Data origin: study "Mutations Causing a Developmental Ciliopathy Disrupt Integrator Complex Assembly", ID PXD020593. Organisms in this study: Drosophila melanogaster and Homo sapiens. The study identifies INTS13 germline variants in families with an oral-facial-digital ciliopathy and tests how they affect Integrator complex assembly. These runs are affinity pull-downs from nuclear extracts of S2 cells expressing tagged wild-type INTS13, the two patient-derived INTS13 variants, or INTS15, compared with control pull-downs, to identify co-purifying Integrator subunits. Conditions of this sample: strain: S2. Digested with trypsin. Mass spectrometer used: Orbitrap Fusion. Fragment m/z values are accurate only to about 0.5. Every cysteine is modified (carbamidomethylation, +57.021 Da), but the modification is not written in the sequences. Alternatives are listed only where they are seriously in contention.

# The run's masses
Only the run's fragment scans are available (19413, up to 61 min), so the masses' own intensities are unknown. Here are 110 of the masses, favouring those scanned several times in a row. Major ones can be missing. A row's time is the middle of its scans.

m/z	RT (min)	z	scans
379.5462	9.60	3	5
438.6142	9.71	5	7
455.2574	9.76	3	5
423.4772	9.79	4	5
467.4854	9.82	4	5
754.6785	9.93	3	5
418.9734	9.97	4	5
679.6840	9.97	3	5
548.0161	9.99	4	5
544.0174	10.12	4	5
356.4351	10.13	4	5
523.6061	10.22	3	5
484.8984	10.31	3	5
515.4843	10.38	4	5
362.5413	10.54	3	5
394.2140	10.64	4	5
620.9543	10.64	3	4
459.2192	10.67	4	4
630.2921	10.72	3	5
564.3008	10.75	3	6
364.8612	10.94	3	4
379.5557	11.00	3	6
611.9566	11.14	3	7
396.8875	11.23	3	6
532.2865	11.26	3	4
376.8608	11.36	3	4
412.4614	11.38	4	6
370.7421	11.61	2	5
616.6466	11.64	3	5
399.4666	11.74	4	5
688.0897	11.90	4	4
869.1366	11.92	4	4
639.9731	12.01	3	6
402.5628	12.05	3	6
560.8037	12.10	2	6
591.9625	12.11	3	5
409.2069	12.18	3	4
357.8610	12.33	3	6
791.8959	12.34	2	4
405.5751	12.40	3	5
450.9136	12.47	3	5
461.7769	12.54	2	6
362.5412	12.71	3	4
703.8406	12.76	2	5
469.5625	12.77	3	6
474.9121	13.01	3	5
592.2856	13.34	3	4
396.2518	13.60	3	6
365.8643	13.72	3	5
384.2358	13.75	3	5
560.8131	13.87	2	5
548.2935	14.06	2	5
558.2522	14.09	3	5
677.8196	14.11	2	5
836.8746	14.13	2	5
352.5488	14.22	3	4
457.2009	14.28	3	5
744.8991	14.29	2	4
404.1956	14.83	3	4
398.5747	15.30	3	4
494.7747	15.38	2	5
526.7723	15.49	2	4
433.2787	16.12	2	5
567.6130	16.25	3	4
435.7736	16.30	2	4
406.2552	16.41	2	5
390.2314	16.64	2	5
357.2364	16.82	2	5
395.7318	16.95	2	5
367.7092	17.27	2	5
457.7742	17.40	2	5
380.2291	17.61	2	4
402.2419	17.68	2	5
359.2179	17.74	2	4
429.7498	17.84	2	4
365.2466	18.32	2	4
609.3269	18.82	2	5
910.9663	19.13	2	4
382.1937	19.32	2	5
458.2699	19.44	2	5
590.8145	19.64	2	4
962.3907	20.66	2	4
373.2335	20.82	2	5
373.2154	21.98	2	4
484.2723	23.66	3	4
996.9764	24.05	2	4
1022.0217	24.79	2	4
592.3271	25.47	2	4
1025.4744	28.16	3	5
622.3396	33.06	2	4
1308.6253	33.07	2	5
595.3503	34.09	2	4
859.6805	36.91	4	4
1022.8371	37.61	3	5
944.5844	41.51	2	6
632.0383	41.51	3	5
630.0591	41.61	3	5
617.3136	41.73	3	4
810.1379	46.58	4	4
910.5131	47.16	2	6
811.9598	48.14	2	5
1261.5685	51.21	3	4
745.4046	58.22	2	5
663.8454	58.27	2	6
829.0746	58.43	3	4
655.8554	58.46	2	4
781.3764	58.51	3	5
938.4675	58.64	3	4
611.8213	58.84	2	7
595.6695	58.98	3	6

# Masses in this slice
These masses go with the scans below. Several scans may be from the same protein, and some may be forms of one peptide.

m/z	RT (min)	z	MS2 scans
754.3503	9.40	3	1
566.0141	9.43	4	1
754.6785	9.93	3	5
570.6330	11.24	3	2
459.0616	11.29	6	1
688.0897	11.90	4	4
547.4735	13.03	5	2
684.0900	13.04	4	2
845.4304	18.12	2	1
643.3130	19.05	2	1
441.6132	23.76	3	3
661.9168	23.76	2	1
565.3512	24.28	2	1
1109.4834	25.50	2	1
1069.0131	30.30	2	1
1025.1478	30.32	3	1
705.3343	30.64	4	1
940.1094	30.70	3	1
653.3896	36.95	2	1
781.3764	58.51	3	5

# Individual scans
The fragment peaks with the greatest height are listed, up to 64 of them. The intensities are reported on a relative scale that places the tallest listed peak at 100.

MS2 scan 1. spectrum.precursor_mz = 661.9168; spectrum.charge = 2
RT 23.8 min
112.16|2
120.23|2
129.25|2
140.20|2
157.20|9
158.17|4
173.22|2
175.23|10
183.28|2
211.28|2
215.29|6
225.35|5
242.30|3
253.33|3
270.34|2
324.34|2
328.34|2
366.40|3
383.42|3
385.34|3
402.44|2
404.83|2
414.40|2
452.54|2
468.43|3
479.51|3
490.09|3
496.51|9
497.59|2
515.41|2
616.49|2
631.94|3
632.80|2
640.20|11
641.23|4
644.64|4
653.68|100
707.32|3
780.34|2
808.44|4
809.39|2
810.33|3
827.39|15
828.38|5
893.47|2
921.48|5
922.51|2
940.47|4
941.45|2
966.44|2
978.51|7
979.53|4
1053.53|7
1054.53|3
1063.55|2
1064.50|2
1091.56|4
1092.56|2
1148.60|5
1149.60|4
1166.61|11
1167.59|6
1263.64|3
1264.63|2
Matched peaks:
175.23  y1 +R
827.39  y8
940.47  y9 +L
1053.53  y10 +L
1166.61  y11 +L
496.51  b4
707.32  b6 +PN
808.44  b7 +T
921.48  b8 +L
978.51  b9 +G
1091.56  b10 +L
810.33  y8-NH3
893.47  a8
653.68  precursor-NH3++
497.59  b4 isotope
828.38  y8 isotope
941.45  y9 isotope
979.53  b9 isotope
1054.53  y10 isotope
1092.56  b10 isotope
1167.59  y11 isotope
Proposed peptide: RLLLPNTLGLGR
Confidence: 99%

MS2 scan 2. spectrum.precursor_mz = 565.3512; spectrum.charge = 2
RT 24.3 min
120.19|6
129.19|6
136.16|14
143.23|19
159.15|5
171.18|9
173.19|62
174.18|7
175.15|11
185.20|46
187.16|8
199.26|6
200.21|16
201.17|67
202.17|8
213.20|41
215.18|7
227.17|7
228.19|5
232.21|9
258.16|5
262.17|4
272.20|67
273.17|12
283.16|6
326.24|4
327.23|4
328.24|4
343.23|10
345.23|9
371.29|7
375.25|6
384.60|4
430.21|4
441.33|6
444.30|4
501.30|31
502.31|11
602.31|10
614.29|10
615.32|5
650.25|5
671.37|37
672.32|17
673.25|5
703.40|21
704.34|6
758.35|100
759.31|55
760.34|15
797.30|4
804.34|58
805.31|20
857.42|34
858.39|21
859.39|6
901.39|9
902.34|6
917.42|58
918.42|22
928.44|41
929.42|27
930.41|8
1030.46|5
Matched peaks:
175.15  y1 +R
262.17  y2 +S
375.25  y3 +L
602.31  y5 +NI
703.40  y6 +T
804.34  y7 +T
917.42  y8 +I
213.20  b2 +VL
326.24  b3 +I
343.23  y6-H2O++
185.20  a2
704.34  y6 isotope
805.31  y7 isotope
918.42  y8 isotope
Proposed peptide: VLITTNILSR
Confidence: 99%

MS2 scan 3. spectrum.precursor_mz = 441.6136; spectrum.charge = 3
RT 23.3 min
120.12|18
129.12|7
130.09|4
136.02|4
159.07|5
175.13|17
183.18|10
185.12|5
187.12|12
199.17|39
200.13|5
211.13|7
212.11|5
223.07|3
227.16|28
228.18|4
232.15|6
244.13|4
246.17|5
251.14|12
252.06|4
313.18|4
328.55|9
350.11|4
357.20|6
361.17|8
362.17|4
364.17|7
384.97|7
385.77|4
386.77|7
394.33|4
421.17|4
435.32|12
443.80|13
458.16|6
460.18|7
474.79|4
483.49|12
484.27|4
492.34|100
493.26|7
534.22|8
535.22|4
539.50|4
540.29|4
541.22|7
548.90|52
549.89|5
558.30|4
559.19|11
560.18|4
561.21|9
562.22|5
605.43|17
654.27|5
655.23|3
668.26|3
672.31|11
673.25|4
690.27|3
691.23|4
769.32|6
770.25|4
Matched peaks:
175.13  y1 +R
251.14  y4++ +LGR
558.30  y5 +G
386.77  y7++ +TL
443.80  y8++ +N
492.34  y9++ +P
328.55  y9+++
548.90  y10++ +L
605.43  y11++ +L
227.16  b2 +LL
199.17  a2
483.49  y9-H2O++ or y4-H2O
Proposed peptide: LLLPNTLGLGRR
Confidence: 99%

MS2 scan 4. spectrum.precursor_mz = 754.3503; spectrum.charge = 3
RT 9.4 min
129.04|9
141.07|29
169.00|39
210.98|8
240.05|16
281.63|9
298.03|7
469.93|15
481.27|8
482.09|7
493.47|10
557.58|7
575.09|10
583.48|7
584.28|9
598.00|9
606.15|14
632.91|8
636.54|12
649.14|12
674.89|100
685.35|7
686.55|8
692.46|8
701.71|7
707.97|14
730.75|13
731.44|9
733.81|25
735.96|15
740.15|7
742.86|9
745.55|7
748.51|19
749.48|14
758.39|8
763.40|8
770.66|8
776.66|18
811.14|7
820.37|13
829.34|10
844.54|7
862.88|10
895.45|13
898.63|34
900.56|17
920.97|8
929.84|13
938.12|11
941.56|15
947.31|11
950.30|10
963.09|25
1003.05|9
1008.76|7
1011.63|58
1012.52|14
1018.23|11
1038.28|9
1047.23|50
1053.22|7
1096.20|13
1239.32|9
Matched peaks:
584.28  y11++
649.14  y12++ +E
862.88  y17++
898.63  y18++ +A
963.09  y19++ +E
1011.63  y20++ +P
674.89  y20+++
1047.23  y21++ +A
169.00  b2 +AP
240.05  b3 +A
129.04  y1-H2O
141.07  a2
Proposed peptide: APAPEAGDGKAENGSGEKMETSK
Confidence: 99%

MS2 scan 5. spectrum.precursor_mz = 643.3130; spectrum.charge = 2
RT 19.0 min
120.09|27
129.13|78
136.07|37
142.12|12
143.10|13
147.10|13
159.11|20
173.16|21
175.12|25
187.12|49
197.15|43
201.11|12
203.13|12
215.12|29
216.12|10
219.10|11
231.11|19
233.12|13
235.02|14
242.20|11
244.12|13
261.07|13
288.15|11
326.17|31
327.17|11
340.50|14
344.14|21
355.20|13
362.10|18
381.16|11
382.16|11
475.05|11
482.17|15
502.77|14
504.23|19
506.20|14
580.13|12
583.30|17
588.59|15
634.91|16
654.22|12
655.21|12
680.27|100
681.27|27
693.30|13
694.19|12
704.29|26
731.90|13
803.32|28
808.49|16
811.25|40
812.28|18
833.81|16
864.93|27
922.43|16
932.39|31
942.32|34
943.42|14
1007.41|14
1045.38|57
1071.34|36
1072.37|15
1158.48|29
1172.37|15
Matched peaks:
147.10  y1 +K
381.16  y3 +YA
482.17  y4 +T
583.30  y5 +T
680.27  y6 +P
811.25  y7 +M
942.32  y8 +M
1071.34  y9 +E
1172.37  y10 +T
215.12  b2 +IT
344.14  b3 +E
475.05  b4 +M
129.13  y1-H2O
201.11  y2-NH3
197.15  b2-H2O
326.17  b3-H2O
187.12  a2
136.07  Imm-Y
681.27  y6 isotope
812.28  y7 isotope
943.42  y8 isotope
1072.37  y9 isotope
Proposed peptide: ITEMMPTTYAK
Confidence: 99%

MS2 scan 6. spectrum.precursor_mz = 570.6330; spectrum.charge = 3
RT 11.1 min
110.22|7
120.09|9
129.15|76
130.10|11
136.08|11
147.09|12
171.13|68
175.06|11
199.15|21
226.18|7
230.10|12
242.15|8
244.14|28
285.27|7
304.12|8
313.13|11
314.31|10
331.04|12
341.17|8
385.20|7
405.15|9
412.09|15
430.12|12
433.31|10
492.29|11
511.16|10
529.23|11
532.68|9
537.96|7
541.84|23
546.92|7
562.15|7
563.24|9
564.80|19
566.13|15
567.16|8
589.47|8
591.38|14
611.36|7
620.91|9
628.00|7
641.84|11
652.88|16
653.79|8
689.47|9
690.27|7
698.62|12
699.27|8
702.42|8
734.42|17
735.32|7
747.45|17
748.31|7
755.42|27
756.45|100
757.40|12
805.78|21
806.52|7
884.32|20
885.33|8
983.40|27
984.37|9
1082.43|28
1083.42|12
Matched peaks:
175.06  y1 +R
304.12  y2 +E
433.31  y3 +E
755.42  y6 +GKH
884.32  y7 +E
983.40  y8 +V
492.29  y8++
1082.43  y9 +V
541.84  y9++
591.38  y10++ +V
641.84  y11++ +T
756.45  y13++ +DN
805.78  y14++ +V
199.15  b2 +VV
529.23  b5 +DNT
747.45  y13-H2O++
511.16  b5-H2O
611.36  b6-NH3
171.13  a2
564.80  precursor-H2O+++
110.22  Imm-H
885.33  y7 isotope
984.37  y8 isotope
1083.42  y9 isotope
Proposed peptide: VVDNTVVVEGKHEER
Confidence: 99%

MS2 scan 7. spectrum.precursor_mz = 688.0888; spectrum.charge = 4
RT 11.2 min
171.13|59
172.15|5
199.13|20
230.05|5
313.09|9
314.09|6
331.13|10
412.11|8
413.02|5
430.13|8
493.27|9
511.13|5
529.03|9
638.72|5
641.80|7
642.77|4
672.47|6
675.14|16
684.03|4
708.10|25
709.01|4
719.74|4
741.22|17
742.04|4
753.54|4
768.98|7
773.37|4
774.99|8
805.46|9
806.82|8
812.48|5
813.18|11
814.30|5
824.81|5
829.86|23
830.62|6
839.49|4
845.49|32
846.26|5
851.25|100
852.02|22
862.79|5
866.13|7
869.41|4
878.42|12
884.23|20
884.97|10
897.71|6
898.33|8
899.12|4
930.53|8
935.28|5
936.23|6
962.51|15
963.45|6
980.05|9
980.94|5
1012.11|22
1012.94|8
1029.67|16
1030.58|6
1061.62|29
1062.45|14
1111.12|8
Relative to scan 6, the neutral mass is about 1039.45 Da heavier. The peaks in common include that scan's b2 and b5. Moved by the same mass, divided by the ion's charge: that scan's y8++ to 1012.11 (y17++ here), y9++ to 1061.62 (y18++ here), y10++ to 1111.12 (y19++ here).
Matched peaks:
805.46  y13++
869.41  y14++ +K
898.33  y15++ +G
962.51  y16++ +E
1012.11  y17++ +V
675.14  y17+++
1061.62  y18++ +V
708.10  y18+++
1111.12  y19++ +V
741.22  y19+++
851.25  y22+++ +DNT
884.23  y23+++ +V
199.13  b2 +VV
529.03  b5 +DNT
511.13  b5-H2O
171.13  a2
Proposed peptide: VVDNTVVVEGKHEEREDGHGM(+15.99)IQR
Confidence: 99%

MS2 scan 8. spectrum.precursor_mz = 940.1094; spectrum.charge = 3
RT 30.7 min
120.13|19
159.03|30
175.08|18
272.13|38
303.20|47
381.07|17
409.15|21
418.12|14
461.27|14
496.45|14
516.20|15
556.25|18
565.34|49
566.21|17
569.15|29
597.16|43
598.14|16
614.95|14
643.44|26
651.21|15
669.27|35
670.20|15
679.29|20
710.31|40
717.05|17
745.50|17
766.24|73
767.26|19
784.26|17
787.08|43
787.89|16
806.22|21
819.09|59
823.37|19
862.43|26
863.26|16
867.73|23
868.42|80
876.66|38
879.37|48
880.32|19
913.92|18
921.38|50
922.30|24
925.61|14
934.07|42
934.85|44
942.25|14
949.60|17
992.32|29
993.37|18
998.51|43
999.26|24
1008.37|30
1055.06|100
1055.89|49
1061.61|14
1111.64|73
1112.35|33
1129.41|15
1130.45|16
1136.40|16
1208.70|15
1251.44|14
Matched peaks:
175.08  y1 +R
272.13  y2 +P
409.15  y3 +H
556.25  y4 +F
669.27  y5 +L
784.26  y6 +D
921.38  y7 +H
461.27  y7++
992.32  y8 +A
1129.41  y9 +H
565.34  y9++
614.95  y10++ +V
643.44  y11++ +G
717.05  y12++ +F
745.50  y13++ +G
819.09  y14++ +F
876.66  y15++ +D
998.51  y17++ +ED
1055.06  y18++ +L
1111.64  y19++ +L
1208.70  y21++ +GH
597.16  b5
710.31  b6 +L
823.37  b7 +L
913.92  b16++
949.60  b17++ +A
651.21  y5-H2O
569.15  a5
787.08  y20+++ or b14-H2O++
120.13  Imm-F
159.03  Imm-W
598.14  b5 isotope
670.20  y5 isotope
922.30  y7 isotope
993.37  y8 isotope
Proposed peptide: TDWGHLLEDDFGFGVHAHDLFHPR
Confidence: 99%

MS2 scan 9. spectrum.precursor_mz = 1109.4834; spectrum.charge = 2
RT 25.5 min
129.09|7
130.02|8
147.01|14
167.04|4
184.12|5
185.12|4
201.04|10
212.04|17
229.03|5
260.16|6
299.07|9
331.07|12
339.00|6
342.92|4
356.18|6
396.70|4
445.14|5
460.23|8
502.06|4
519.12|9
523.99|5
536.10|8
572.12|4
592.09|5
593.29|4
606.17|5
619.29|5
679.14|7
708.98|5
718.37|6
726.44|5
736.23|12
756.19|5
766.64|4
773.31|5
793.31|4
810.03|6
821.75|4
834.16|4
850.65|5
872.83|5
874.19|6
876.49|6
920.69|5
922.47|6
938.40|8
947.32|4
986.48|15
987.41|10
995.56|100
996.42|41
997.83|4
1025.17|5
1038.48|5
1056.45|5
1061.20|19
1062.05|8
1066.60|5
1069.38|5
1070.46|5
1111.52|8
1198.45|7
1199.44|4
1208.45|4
Matched peaks:
147.01  y1 +K
260.16  y2 +L
331.07  y3 +A
445.14  y4 +N
592.09  y5 +F
679.14  y6 +S
736.23  y7 +G
938.40  y9 +SD
1069.38  y10 +M
1198.45  y11 +E
995.56  y19++
229.03  b2 +DI
129.09  y1-H2O
130.02  y1-NH3
718.37  y7-H2O
986.48  y19-H2O++
212.04  b2-NH3
874.19  b9-NH3
201.04  a2
1199.44  y11 isotope
Proposed peptide: DIPNSGYSGEEMSDGSFNALK
Confidence: 99%

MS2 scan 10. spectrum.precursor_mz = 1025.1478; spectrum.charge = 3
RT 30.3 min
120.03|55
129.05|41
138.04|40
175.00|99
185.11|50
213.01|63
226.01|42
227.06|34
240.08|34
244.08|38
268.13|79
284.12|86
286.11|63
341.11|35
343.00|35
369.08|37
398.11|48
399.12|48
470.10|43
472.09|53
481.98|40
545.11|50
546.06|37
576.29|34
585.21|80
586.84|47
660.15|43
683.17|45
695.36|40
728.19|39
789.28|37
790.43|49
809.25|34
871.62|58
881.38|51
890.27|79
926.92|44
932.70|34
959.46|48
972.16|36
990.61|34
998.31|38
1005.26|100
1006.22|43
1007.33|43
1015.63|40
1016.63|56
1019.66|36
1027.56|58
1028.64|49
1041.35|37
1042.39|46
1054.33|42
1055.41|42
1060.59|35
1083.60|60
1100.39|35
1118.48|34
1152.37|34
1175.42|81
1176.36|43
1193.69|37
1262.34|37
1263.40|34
Matched peaks:
175.00  y1 +R
545.11  y4 +ELQ
660.15  y5 +D
789.28  y6 +E
890.27  y7 +T
1005.26  y8 +D
1118.48  y9 +I
1175.42  y10 +G
1262.34  y11 +S
286.11  b3 +LTA
399.12  b4 +L
470.10  b5 +A
585.21  b6 +D
1041.35  b10
398.11  y3-H2O
1006.22  y8 isotope
1176.36  y10 isotope
1263.40  y11 isotope
Proposed peptide: LTALADQNDVEMNPDALSGIDTEDELQR
Confidence: 99%

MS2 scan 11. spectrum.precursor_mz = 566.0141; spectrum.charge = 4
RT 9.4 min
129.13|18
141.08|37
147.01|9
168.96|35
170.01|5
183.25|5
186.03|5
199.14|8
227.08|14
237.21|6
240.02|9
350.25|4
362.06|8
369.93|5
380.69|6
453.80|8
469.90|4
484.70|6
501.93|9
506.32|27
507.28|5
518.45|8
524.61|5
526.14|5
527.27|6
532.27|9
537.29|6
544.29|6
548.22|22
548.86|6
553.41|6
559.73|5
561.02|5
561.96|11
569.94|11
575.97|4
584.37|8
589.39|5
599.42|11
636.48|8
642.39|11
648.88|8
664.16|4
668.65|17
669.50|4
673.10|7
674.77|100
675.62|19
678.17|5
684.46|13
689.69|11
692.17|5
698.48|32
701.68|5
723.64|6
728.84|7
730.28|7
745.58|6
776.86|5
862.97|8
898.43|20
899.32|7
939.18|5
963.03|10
The same neutral mass as scan 4, in a different charge state and at about the same time. Shared peaks include scan 4's b2, b3, y11++, y12++, y17++, y18++, y19++ and y20+++.
Matched peaks:
147.01  y1 +K
584.37  y11++
648.88  y12++ +E
684.46  y13++ +A
776.86  y15++ +GK
862.97  y17++ +GD
898.43  y18++ +A
599.42  y18+++
963.03  y19++ +E
642.39  y19+++
674.77  y20+++ +P
698.48  y21+++ +A
168.96  b2 +AP
240.02  b3 +A
537.29  b6 +PEA
548.22  b12++
129.13  y1-H2O
141.08  a2
Proposed peptide: APAPEAGDGKAENGSGEKMETSK
Confidence: 99%

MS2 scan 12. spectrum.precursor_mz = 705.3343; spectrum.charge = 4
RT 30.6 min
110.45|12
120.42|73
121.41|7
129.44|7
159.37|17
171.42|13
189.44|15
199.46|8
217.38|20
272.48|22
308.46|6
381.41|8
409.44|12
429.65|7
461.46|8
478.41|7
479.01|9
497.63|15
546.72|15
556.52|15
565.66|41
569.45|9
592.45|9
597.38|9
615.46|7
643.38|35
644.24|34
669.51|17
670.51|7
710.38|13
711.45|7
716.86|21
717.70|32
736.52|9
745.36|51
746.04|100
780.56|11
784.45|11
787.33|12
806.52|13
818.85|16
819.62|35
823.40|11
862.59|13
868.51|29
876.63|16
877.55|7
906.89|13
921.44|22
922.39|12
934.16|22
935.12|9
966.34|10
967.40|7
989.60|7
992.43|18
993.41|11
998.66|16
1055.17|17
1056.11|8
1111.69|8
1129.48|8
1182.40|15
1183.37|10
The same neutral mass as scan 8, in a different charge state and at about the same time. Recurring here: scan 8's y9++, y11++, y12++, y13++, y14++, y15++, y17++ and y18++.
Matched peaks:
272.48  y2 +PR
409.44  y3 +H
556.52  y4 +F
669.51  y5 +L
784.45  y6 +D
921.44  y7 +H
461.46  y7++
992.43  y8 +A
1129.48  y9 +H
565.66  y9++
643.38  y11++ +GV
716.86  y12++ +F
478.41  y12+++
745.36  y13++ +G
497.63  y13+++
818.85  y14++ +F
546.72  y14+++
876.63  y15++ +D
934.16  y16++ +D
998.66  y17++ +E
1055.17  y18++ +L
906.89  y23+++
217.38  b2 +TD
597.38  b5 +WGH
710.38  b6 +L
823.40  b7 +L
989.60  y17-H2O++
787.33  y20+++ or b14-H2O++
806.52  y21+++ or b7-NH3
1111.69  y19++ or y9-H2O
120.42  Imm-F
159.37  Imm-W
670.51  y5 isotope
711.45  b6 isotope
922.39  y7 isotope
993.41  y8 isotope
Proposed peptide: TDWGHLLEDDFGFGVHAHDLFHPR
Confidence: 99%

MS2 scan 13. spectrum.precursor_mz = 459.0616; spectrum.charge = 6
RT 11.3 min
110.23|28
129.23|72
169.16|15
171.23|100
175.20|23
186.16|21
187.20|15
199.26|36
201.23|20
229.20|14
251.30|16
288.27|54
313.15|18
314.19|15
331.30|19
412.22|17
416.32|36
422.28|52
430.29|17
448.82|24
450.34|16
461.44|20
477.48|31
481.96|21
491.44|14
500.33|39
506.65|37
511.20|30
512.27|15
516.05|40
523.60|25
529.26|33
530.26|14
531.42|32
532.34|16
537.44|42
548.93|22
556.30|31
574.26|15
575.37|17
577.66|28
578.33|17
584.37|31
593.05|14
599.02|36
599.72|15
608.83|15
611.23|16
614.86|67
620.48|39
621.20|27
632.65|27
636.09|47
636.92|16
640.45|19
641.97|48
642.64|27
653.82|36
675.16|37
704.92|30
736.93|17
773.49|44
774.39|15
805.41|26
Same neutral mass as scan 7, at another charge and at about the same time. Recurring here: that scan's b2, b5, y13++ and y17+++.
Matched peaks:
175.20  y1 +R
416.32  y3 +IQ
620.48  y5 +GM(+15.99)
736.93  y12++
805.41  y13++ +H
537.44  y13+++
675.16  y17+++
199.26  b2 +VV
529.26  b5 +DNT
171.23  a2
110.23  Imm-H
530.26  b5 isotope
Proposed peptide: VVDNTVVVEGKHEEREDGHGM(+15.99)IQR
Confidence: 99%

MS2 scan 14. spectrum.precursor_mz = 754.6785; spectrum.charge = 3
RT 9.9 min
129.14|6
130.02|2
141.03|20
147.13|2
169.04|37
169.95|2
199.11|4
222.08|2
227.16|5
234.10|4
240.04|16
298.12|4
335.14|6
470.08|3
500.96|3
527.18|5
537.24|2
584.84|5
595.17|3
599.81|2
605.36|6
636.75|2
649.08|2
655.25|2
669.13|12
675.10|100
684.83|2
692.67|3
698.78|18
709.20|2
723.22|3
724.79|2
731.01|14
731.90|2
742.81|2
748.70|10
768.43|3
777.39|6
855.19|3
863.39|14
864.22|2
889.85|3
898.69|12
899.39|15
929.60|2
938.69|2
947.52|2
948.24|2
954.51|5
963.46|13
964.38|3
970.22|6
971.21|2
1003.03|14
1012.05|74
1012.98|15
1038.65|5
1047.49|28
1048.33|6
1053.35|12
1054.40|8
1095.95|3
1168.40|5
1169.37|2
Relative to scan 4, this peptide measures about 0.98 Da heavier. The peaks in common include that scan's b2, b3, y19++, y20++, y20+++ and y21++.
Matched peaks:
147.13  y1 +K
234.10  y2 +S
335.14  y3 +T
595.17  y5 +ME
723.22  y6 +K
1053.35  y10
1168.40  y11 +N(+0.98)
584.84  y11++
777.39  y15++
863.39  y17++ +GD
899.39  y18++ +A
963.46  y19++ +E
1012.05  y20++ +P
675.10  y20+++
1047.49  y21++ +A
698.78  y21+++
1095.95  y22++ +P
731.01  y22+++
169.04  b2 +AP
240.04  b3 +A
537.24  b6 +PEA
709.20  b8 +GD
605.36  b13++
129.14  y1-H2O
1003.03  y20-H2O++
222.08  b3-H2O
141.03  a2
669.13  y20-H2O+++ or b15-NH3++
1054.40  y10 isotope
1169.37  y11 isotope
Proposed peptide: APAPEAGDGKAEN(+0.98)GSGEKMETSK
Confidence: 98%

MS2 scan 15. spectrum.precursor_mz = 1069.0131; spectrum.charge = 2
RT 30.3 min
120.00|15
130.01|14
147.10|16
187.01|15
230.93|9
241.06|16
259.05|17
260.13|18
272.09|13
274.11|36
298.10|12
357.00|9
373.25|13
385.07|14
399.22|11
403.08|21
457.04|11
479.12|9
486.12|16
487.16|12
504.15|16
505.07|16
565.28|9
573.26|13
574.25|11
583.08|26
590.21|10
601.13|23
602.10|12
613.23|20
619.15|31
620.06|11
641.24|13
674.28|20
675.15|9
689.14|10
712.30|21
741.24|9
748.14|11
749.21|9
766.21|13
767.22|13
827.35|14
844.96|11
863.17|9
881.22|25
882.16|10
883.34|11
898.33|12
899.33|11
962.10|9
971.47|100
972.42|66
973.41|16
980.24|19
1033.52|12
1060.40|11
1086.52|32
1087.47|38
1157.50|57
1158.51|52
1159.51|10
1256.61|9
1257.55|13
Matched peaks:
147.10  y1 +K
260.13  y2 +I
373.25  y3 +L
573.26  y5 +SL
674.28  y6 +T
971.47  y9 +PAE
1086.52  y10 +D
1157.50  y11 +A
1256.61  y12 +V
274.11  b3 +SGE
403.08  b4 +E
504.15  b5 +T
619.15  b6 +D
766.21  b7 +F
881.22  b8 +D
980.24  b9 +V
130.01  y1-NH3
385.07  b4-H2O
486.12  b5-H2O
601.13  b6-H2O
748.14  b7-H2O
863.17  b8-H2O
120.00  Imm-F
602.10  b6-H2O isotope
620.06  b6 isotope
675.15  y6 isotope
882.16  b8 isotope
972.42  y9 isotope
1158.51  y11 isotope
Proposed peptide: SGEETDFDVADPAETSLLIK
Confidence: 99%

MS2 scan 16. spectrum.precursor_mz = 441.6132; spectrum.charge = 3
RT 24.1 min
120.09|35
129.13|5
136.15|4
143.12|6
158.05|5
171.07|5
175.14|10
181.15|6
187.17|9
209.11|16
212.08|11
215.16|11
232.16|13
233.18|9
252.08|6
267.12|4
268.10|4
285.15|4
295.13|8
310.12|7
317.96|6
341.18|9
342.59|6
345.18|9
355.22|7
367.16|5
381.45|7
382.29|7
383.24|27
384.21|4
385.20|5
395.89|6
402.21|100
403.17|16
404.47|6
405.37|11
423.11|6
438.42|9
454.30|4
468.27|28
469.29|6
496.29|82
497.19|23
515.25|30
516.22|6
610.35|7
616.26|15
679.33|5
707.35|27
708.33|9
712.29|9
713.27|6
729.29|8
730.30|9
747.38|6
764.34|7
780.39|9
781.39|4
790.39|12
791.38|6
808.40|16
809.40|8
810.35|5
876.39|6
Same neutral mass as scan 1, in a different charge state and at about the same time. Recurring here: scan 1's b4, b6, b7 and y1.
Matched peaks:
175.14  y1 +R
232.16  y2 +G
345.18  y3 +L
402.21  y4 +G
515.25  y5 +L
616.26  y6 +T
730.30  y7 +N
383.24  b3 +RLL
496.29  b4 +L
707.35  b6 +PN
808.40  b7 +T
158.05  y1-NH3
385.20  y4-NH3
252.08  b2-H2O
790.39  b7-H2O
129.13  a1
355.22  a3
468.27  a4
403.17  y4 isotope
497.19  b4 isotope
516.22  y5 isotope
708.33  b6 isotope
Proposed peptide: RLLLPNTLGLGR
Confidence: 99%

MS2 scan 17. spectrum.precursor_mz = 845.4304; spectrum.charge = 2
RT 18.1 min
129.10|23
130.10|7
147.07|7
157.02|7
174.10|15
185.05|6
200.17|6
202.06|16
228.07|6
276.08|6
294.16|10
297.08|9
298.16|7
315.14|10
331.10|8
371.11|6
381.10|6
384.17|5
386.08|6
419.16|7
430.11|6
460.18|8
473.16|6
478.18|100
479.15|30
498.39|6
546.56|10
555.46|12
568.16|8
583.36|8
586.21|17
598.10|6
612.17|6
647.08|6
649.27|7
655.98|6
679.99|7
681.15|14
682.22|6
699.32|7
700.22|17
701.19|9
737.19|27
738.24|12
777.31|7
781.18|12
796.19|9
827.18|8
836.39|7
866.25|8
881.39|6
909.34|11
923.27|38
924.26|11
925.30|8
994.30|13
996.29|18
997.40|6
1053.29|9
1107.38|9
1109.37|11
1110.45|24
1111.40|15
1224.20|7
Matched peaks:
147.07  y1 +K
276.08  y2 +E
777.31  y7
1107.38  y10 +NTD
583.36  b5
129.10  y1-H2O
555.46  a5
836.39  precursor-H2O++
Proposed peptide: KIEVLNTDSADDIEK
Confidence: 90%

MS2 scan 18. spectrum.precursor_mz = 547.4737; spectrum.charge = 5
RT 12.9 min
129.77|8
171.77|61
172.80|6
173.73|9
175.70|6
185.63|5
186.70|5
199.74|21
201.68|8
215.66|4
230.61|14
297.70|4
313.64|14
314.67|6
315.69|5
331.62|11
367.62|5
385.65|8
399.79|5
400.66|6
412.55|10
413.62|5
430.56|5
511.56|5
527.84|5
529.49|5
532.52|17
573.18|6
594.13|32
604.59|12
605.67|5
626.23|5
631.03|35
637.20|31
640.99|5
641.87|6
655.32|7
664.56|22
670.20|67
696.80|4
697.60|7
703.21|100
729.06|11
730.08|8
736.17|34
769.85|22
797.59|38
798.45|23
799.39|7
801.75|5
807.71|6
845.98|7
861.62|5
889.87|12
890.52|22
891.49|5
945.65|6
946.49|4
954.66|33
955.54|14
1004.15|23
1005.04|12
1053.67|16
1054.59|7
Against scan 13, this peptide measures about 15.99 Da lighter. Shifted by that mass, divided by the ion's charge: that scan's y5 to 604.59, y12++ to 729.06, y13++ to 797.59.
Matched peaks:
604.59  y5
399.79  y7++ +GH
664.56  y11++
729.06  y12++ +E
797.59  y13++ +H
861.62  y14++ +K
889.87  y15++ +G
954.66  y16++ +E
1004.15  y17++ +V
1053.67  y18++ +V
736.17  y19+++ +V
769.85  y20+++ +T
605.67  y5 isotope
Proposed peptide: VVDNTVVVEGKHEEREDGHGMIQR
Confidence: 99%

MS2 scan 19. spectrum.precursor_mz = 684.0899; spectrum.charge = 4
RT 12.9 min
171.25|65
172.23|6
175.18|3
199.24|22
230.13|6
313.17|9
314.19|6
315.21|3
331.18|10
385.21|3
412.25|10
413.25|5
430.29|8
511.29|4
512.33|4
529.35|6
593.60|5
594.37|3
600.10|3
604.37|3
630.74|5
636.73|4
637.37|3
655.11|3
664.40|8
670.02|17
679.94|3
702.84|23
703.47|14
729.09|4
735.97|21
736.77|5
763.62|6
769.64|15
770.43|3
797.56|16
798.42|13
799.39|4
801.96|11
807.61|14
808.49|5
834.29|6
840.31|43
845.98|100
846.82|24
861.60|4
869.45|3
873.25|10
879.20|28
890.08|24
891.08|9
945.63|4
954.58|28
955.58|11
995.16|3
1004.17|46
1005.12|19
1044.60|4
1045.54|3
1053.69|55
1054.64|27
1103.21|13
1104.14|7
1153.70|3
Same neutral mass as scan 18, in a different charge state and at about the same time. Shared peaks include that scan's y13++, y14++, y15++, y16++, y17++, y18++, y19+++ and y20+++.
Matched peaks:
175.18  y1 +R
604.37  y5
729.09  y12++
797.56  y13++ +H
861.60  y14++ +K
890.08  y15++ +G
954.58  y16++ +E
1004.17  y17++ +V
670.02  y17+++
1053.69  y18++ +V
702.84  y18+++
1103.21  y19++ +V
735.97  y19+++
1153.70  y20++ +T
769.64  y20+++
807.61  y21+++ +N
845.98  y22+++ +D
879.20  y23+++ +V
199.24  b2 +VV
511.29  b5-H2O
171.25  a2
Proposed peptide: VVDNTVVVEGKHEEREDGHGMIQR
Confidence: 99%

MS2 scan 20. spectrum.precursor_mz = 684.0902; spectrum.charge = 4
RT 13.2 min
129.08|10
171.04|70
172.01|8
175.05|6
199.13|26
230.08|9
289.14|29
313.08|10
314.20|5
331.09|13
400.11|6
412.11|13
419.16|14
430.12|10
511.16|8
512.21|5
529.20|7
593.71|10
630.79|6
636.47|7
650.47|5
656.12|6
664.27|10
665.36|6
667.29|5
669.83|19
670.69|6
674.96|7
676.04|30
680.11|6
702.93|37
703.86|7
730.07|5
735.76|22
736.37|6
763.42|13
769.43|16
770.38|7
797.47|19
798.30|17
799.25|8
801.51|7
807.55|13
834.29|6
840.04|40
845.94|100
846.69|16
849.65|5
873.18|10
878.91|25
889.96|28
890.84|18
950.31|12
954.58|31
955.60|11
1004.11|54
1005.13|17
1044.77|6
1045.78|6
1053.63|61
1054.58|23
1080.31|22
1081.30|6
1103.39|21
Same neutral mass as scan 18, in a different charge state and at about the same time. Recurring here: scan 18's y13++, y15++, y16++, y17++, y18++, y19+++ and y20+++.
Matched peaks:
175.05  y1 +R
797.47  y13++
889.96  y15++ +GK
593.71  y15+++
954.58  y16++ +E
1004.11  y17++ +V
669.83  y17+++
1053.63  y18++ +V
702.93  y18+++
1103.39  y19++ +V
735.76  y19+++
769.43  y20+++ +T
807.55  y21+++ +N
845.94  y22+++ +D
878.91  y23+++ +V
199.13  b2 +VV
846.69  b15++
511.16  b5-H2O
171.04  a2
Proposed peptide: VVDNTVVVEGKHEEREDGHGMIQR
Confidence: 99%

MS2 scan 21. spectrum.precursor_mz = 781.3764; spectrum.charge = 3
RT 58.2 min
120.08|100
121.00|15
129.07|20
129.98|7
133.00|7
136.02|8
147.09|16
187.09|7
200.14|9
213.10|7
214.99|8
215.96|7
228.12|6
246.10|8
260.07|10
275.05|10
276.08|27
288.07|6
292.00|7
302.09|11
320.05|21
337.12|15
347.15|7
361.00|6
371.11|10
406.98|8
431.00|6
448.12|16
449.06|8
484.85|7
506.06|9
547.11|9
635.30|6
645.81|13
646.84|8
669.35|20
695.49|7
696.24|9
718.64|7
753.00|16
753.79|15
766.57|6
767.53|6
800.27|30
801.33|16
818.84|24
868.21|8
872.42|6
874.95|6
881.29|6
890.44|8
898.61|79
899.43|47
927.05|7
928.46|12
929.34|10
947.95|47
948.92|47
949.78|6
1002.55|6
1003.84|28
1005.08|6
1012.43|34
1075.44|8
Matched peaks:
147.09  y1 +K
246.10  y2 +V
347.15  y3 +T
800.27  y7
928.46  y8 +K
1075.44  y9 +F
645.81  y11++ +SQ
695.49  y12++ +V
753.00  y13++ +D
818.84  y14++ +M
898.61  y15++ +C
947.95  y16++ +V
1012.43  y17++ +Q
320.05  b3 +DGF
448.12  b4 +Q
547.11  b5 +V
129.07  y1-H2O
228.12  y2-H2O
302.09  b3-H2O
292.00  a3
120.08  Imm-F
801.33  y7 isotope
Proposed peptide: DGFQVCMDVSQFKPNELTVK
Confidence: 99%

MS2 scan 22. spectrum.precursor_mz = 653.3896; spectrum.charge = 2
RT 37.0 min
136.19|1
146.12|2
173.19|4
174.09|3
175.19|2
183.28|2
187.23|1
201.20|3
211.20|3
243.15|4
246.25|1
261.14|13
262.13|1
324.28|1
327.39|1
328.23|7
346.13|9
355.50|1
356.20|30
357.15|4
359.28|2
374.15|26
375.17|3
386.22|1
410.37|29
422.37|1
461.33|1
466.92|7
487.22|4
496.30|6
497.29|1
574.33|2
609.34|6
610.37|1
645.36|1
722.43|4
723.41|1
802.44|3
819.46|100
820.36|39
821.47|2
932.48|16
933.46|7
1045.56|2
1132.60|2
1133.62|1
Matched peaks:
359.28  y3 +LAR
496.30  y4 +H
609.34  y5 +L
722.43  y6 +L
819.46  y7 +P
410.37  y7++
932.48  y8 +I
466.92  y8++
1132.60  y10 +SI
261.14  b2 +(+42.01)-MS
374.15  b3 +I
487.22  b4 +I
802.44  y7-NH3
243.15  b2-H2O
356.20  b3-H2O
346.13  a3
375.17  b3 isotope
497.29  y4 isotope
610.37  y5 isotope
723.41  y6 isotope
820.36  y7 isotope
933.46  y8 isotope
1133.62  y10 isotope
Proposed peptide: (+42.01)-MSIIPLLHLAR
Confidence: 99%

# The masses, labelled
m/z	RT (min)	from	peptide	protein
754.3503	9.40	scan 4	APAPEAGDGKAENGSGEKMETSK	Hsp27
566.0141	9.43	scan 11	APAPEAGDGKAENGSGEKMETSK	Hsp27
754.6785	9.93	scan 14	APAPEAGDGKAEN(+0.98)GSGEKMETSK	Hsp27
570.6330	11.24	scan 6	VVDNTVVVEGKHEER	Hsp27
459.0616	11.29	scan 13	VVDNTVVVEGKHEEREDGHGM(+15.99)IQR	Hsp27
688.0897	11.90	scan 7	VVDNTVVVEGKHEEREDGHGM(+15.99)IQR	Hsp27
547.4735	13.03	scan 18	VVDNTVVVEGKHEEREDGHGMIQR	Hsp27
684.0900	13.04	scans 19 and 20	VVDNTVVVEGKHEEREDGHGMIQR	Hsp27
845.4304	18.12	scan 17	KIEVLNTDSADDIEK	Dbp80
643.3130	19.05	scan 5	ITEMMPTTYAK	Cbp80
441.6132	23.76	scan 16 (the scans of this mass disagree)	RLLLPNTLGLGR	Hsp27
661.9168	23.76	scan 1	RLLLPNTLGLGR	Hsp27
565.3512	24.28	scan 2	VLITTNILSR	Dbp80
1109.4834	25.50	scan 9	DIPNSGYSGEEMSDGSFNALK	Cbp80
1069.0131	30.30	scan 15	SGEETDFDVADPAETSLLIK	Dbp80
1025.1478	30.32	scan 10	LTALADQNDVEMNPDALSGIDTEDELQR	XRCC1
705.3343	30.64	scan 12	TDWGHLLEDDFGFGVHAHDLFHPR	Hsp27
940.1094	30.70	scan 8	TDWGHLLEDDFGFGVHAHDLFHPR	Hsp27
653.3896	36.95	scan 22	(+42.01)-MSIIPLLHLAR	Hsp27
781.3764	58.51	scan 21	DGFQVCMDVSQFKPNELTVK	Hsp27

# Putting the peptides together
- Scans 1, 3, 4, 6, 7, 8, 11, 12, 13, 14, 16, 18, 19, 20, 21 and 22: 8 peptides of Heat shock protein 27 (Hsp27, P02518). These scans cover residues 1-11, 19-55, 88-131 and 191-213 of its 213 residues.
- Scans 2, 15 and 17: 3 peptides of DEAD-box helicase Dbp80 (Dbp80, O61305). These scans cover residues 26-45, 367-376 and 443-457 of its 460 residues.
- Scans 5 and 9: 2 peptides of Nuclear cap-binding protein subunit 1 (Cbp80, Q7K4N3). These scans cover residues 468-478 and 526-546 of its 800 residues.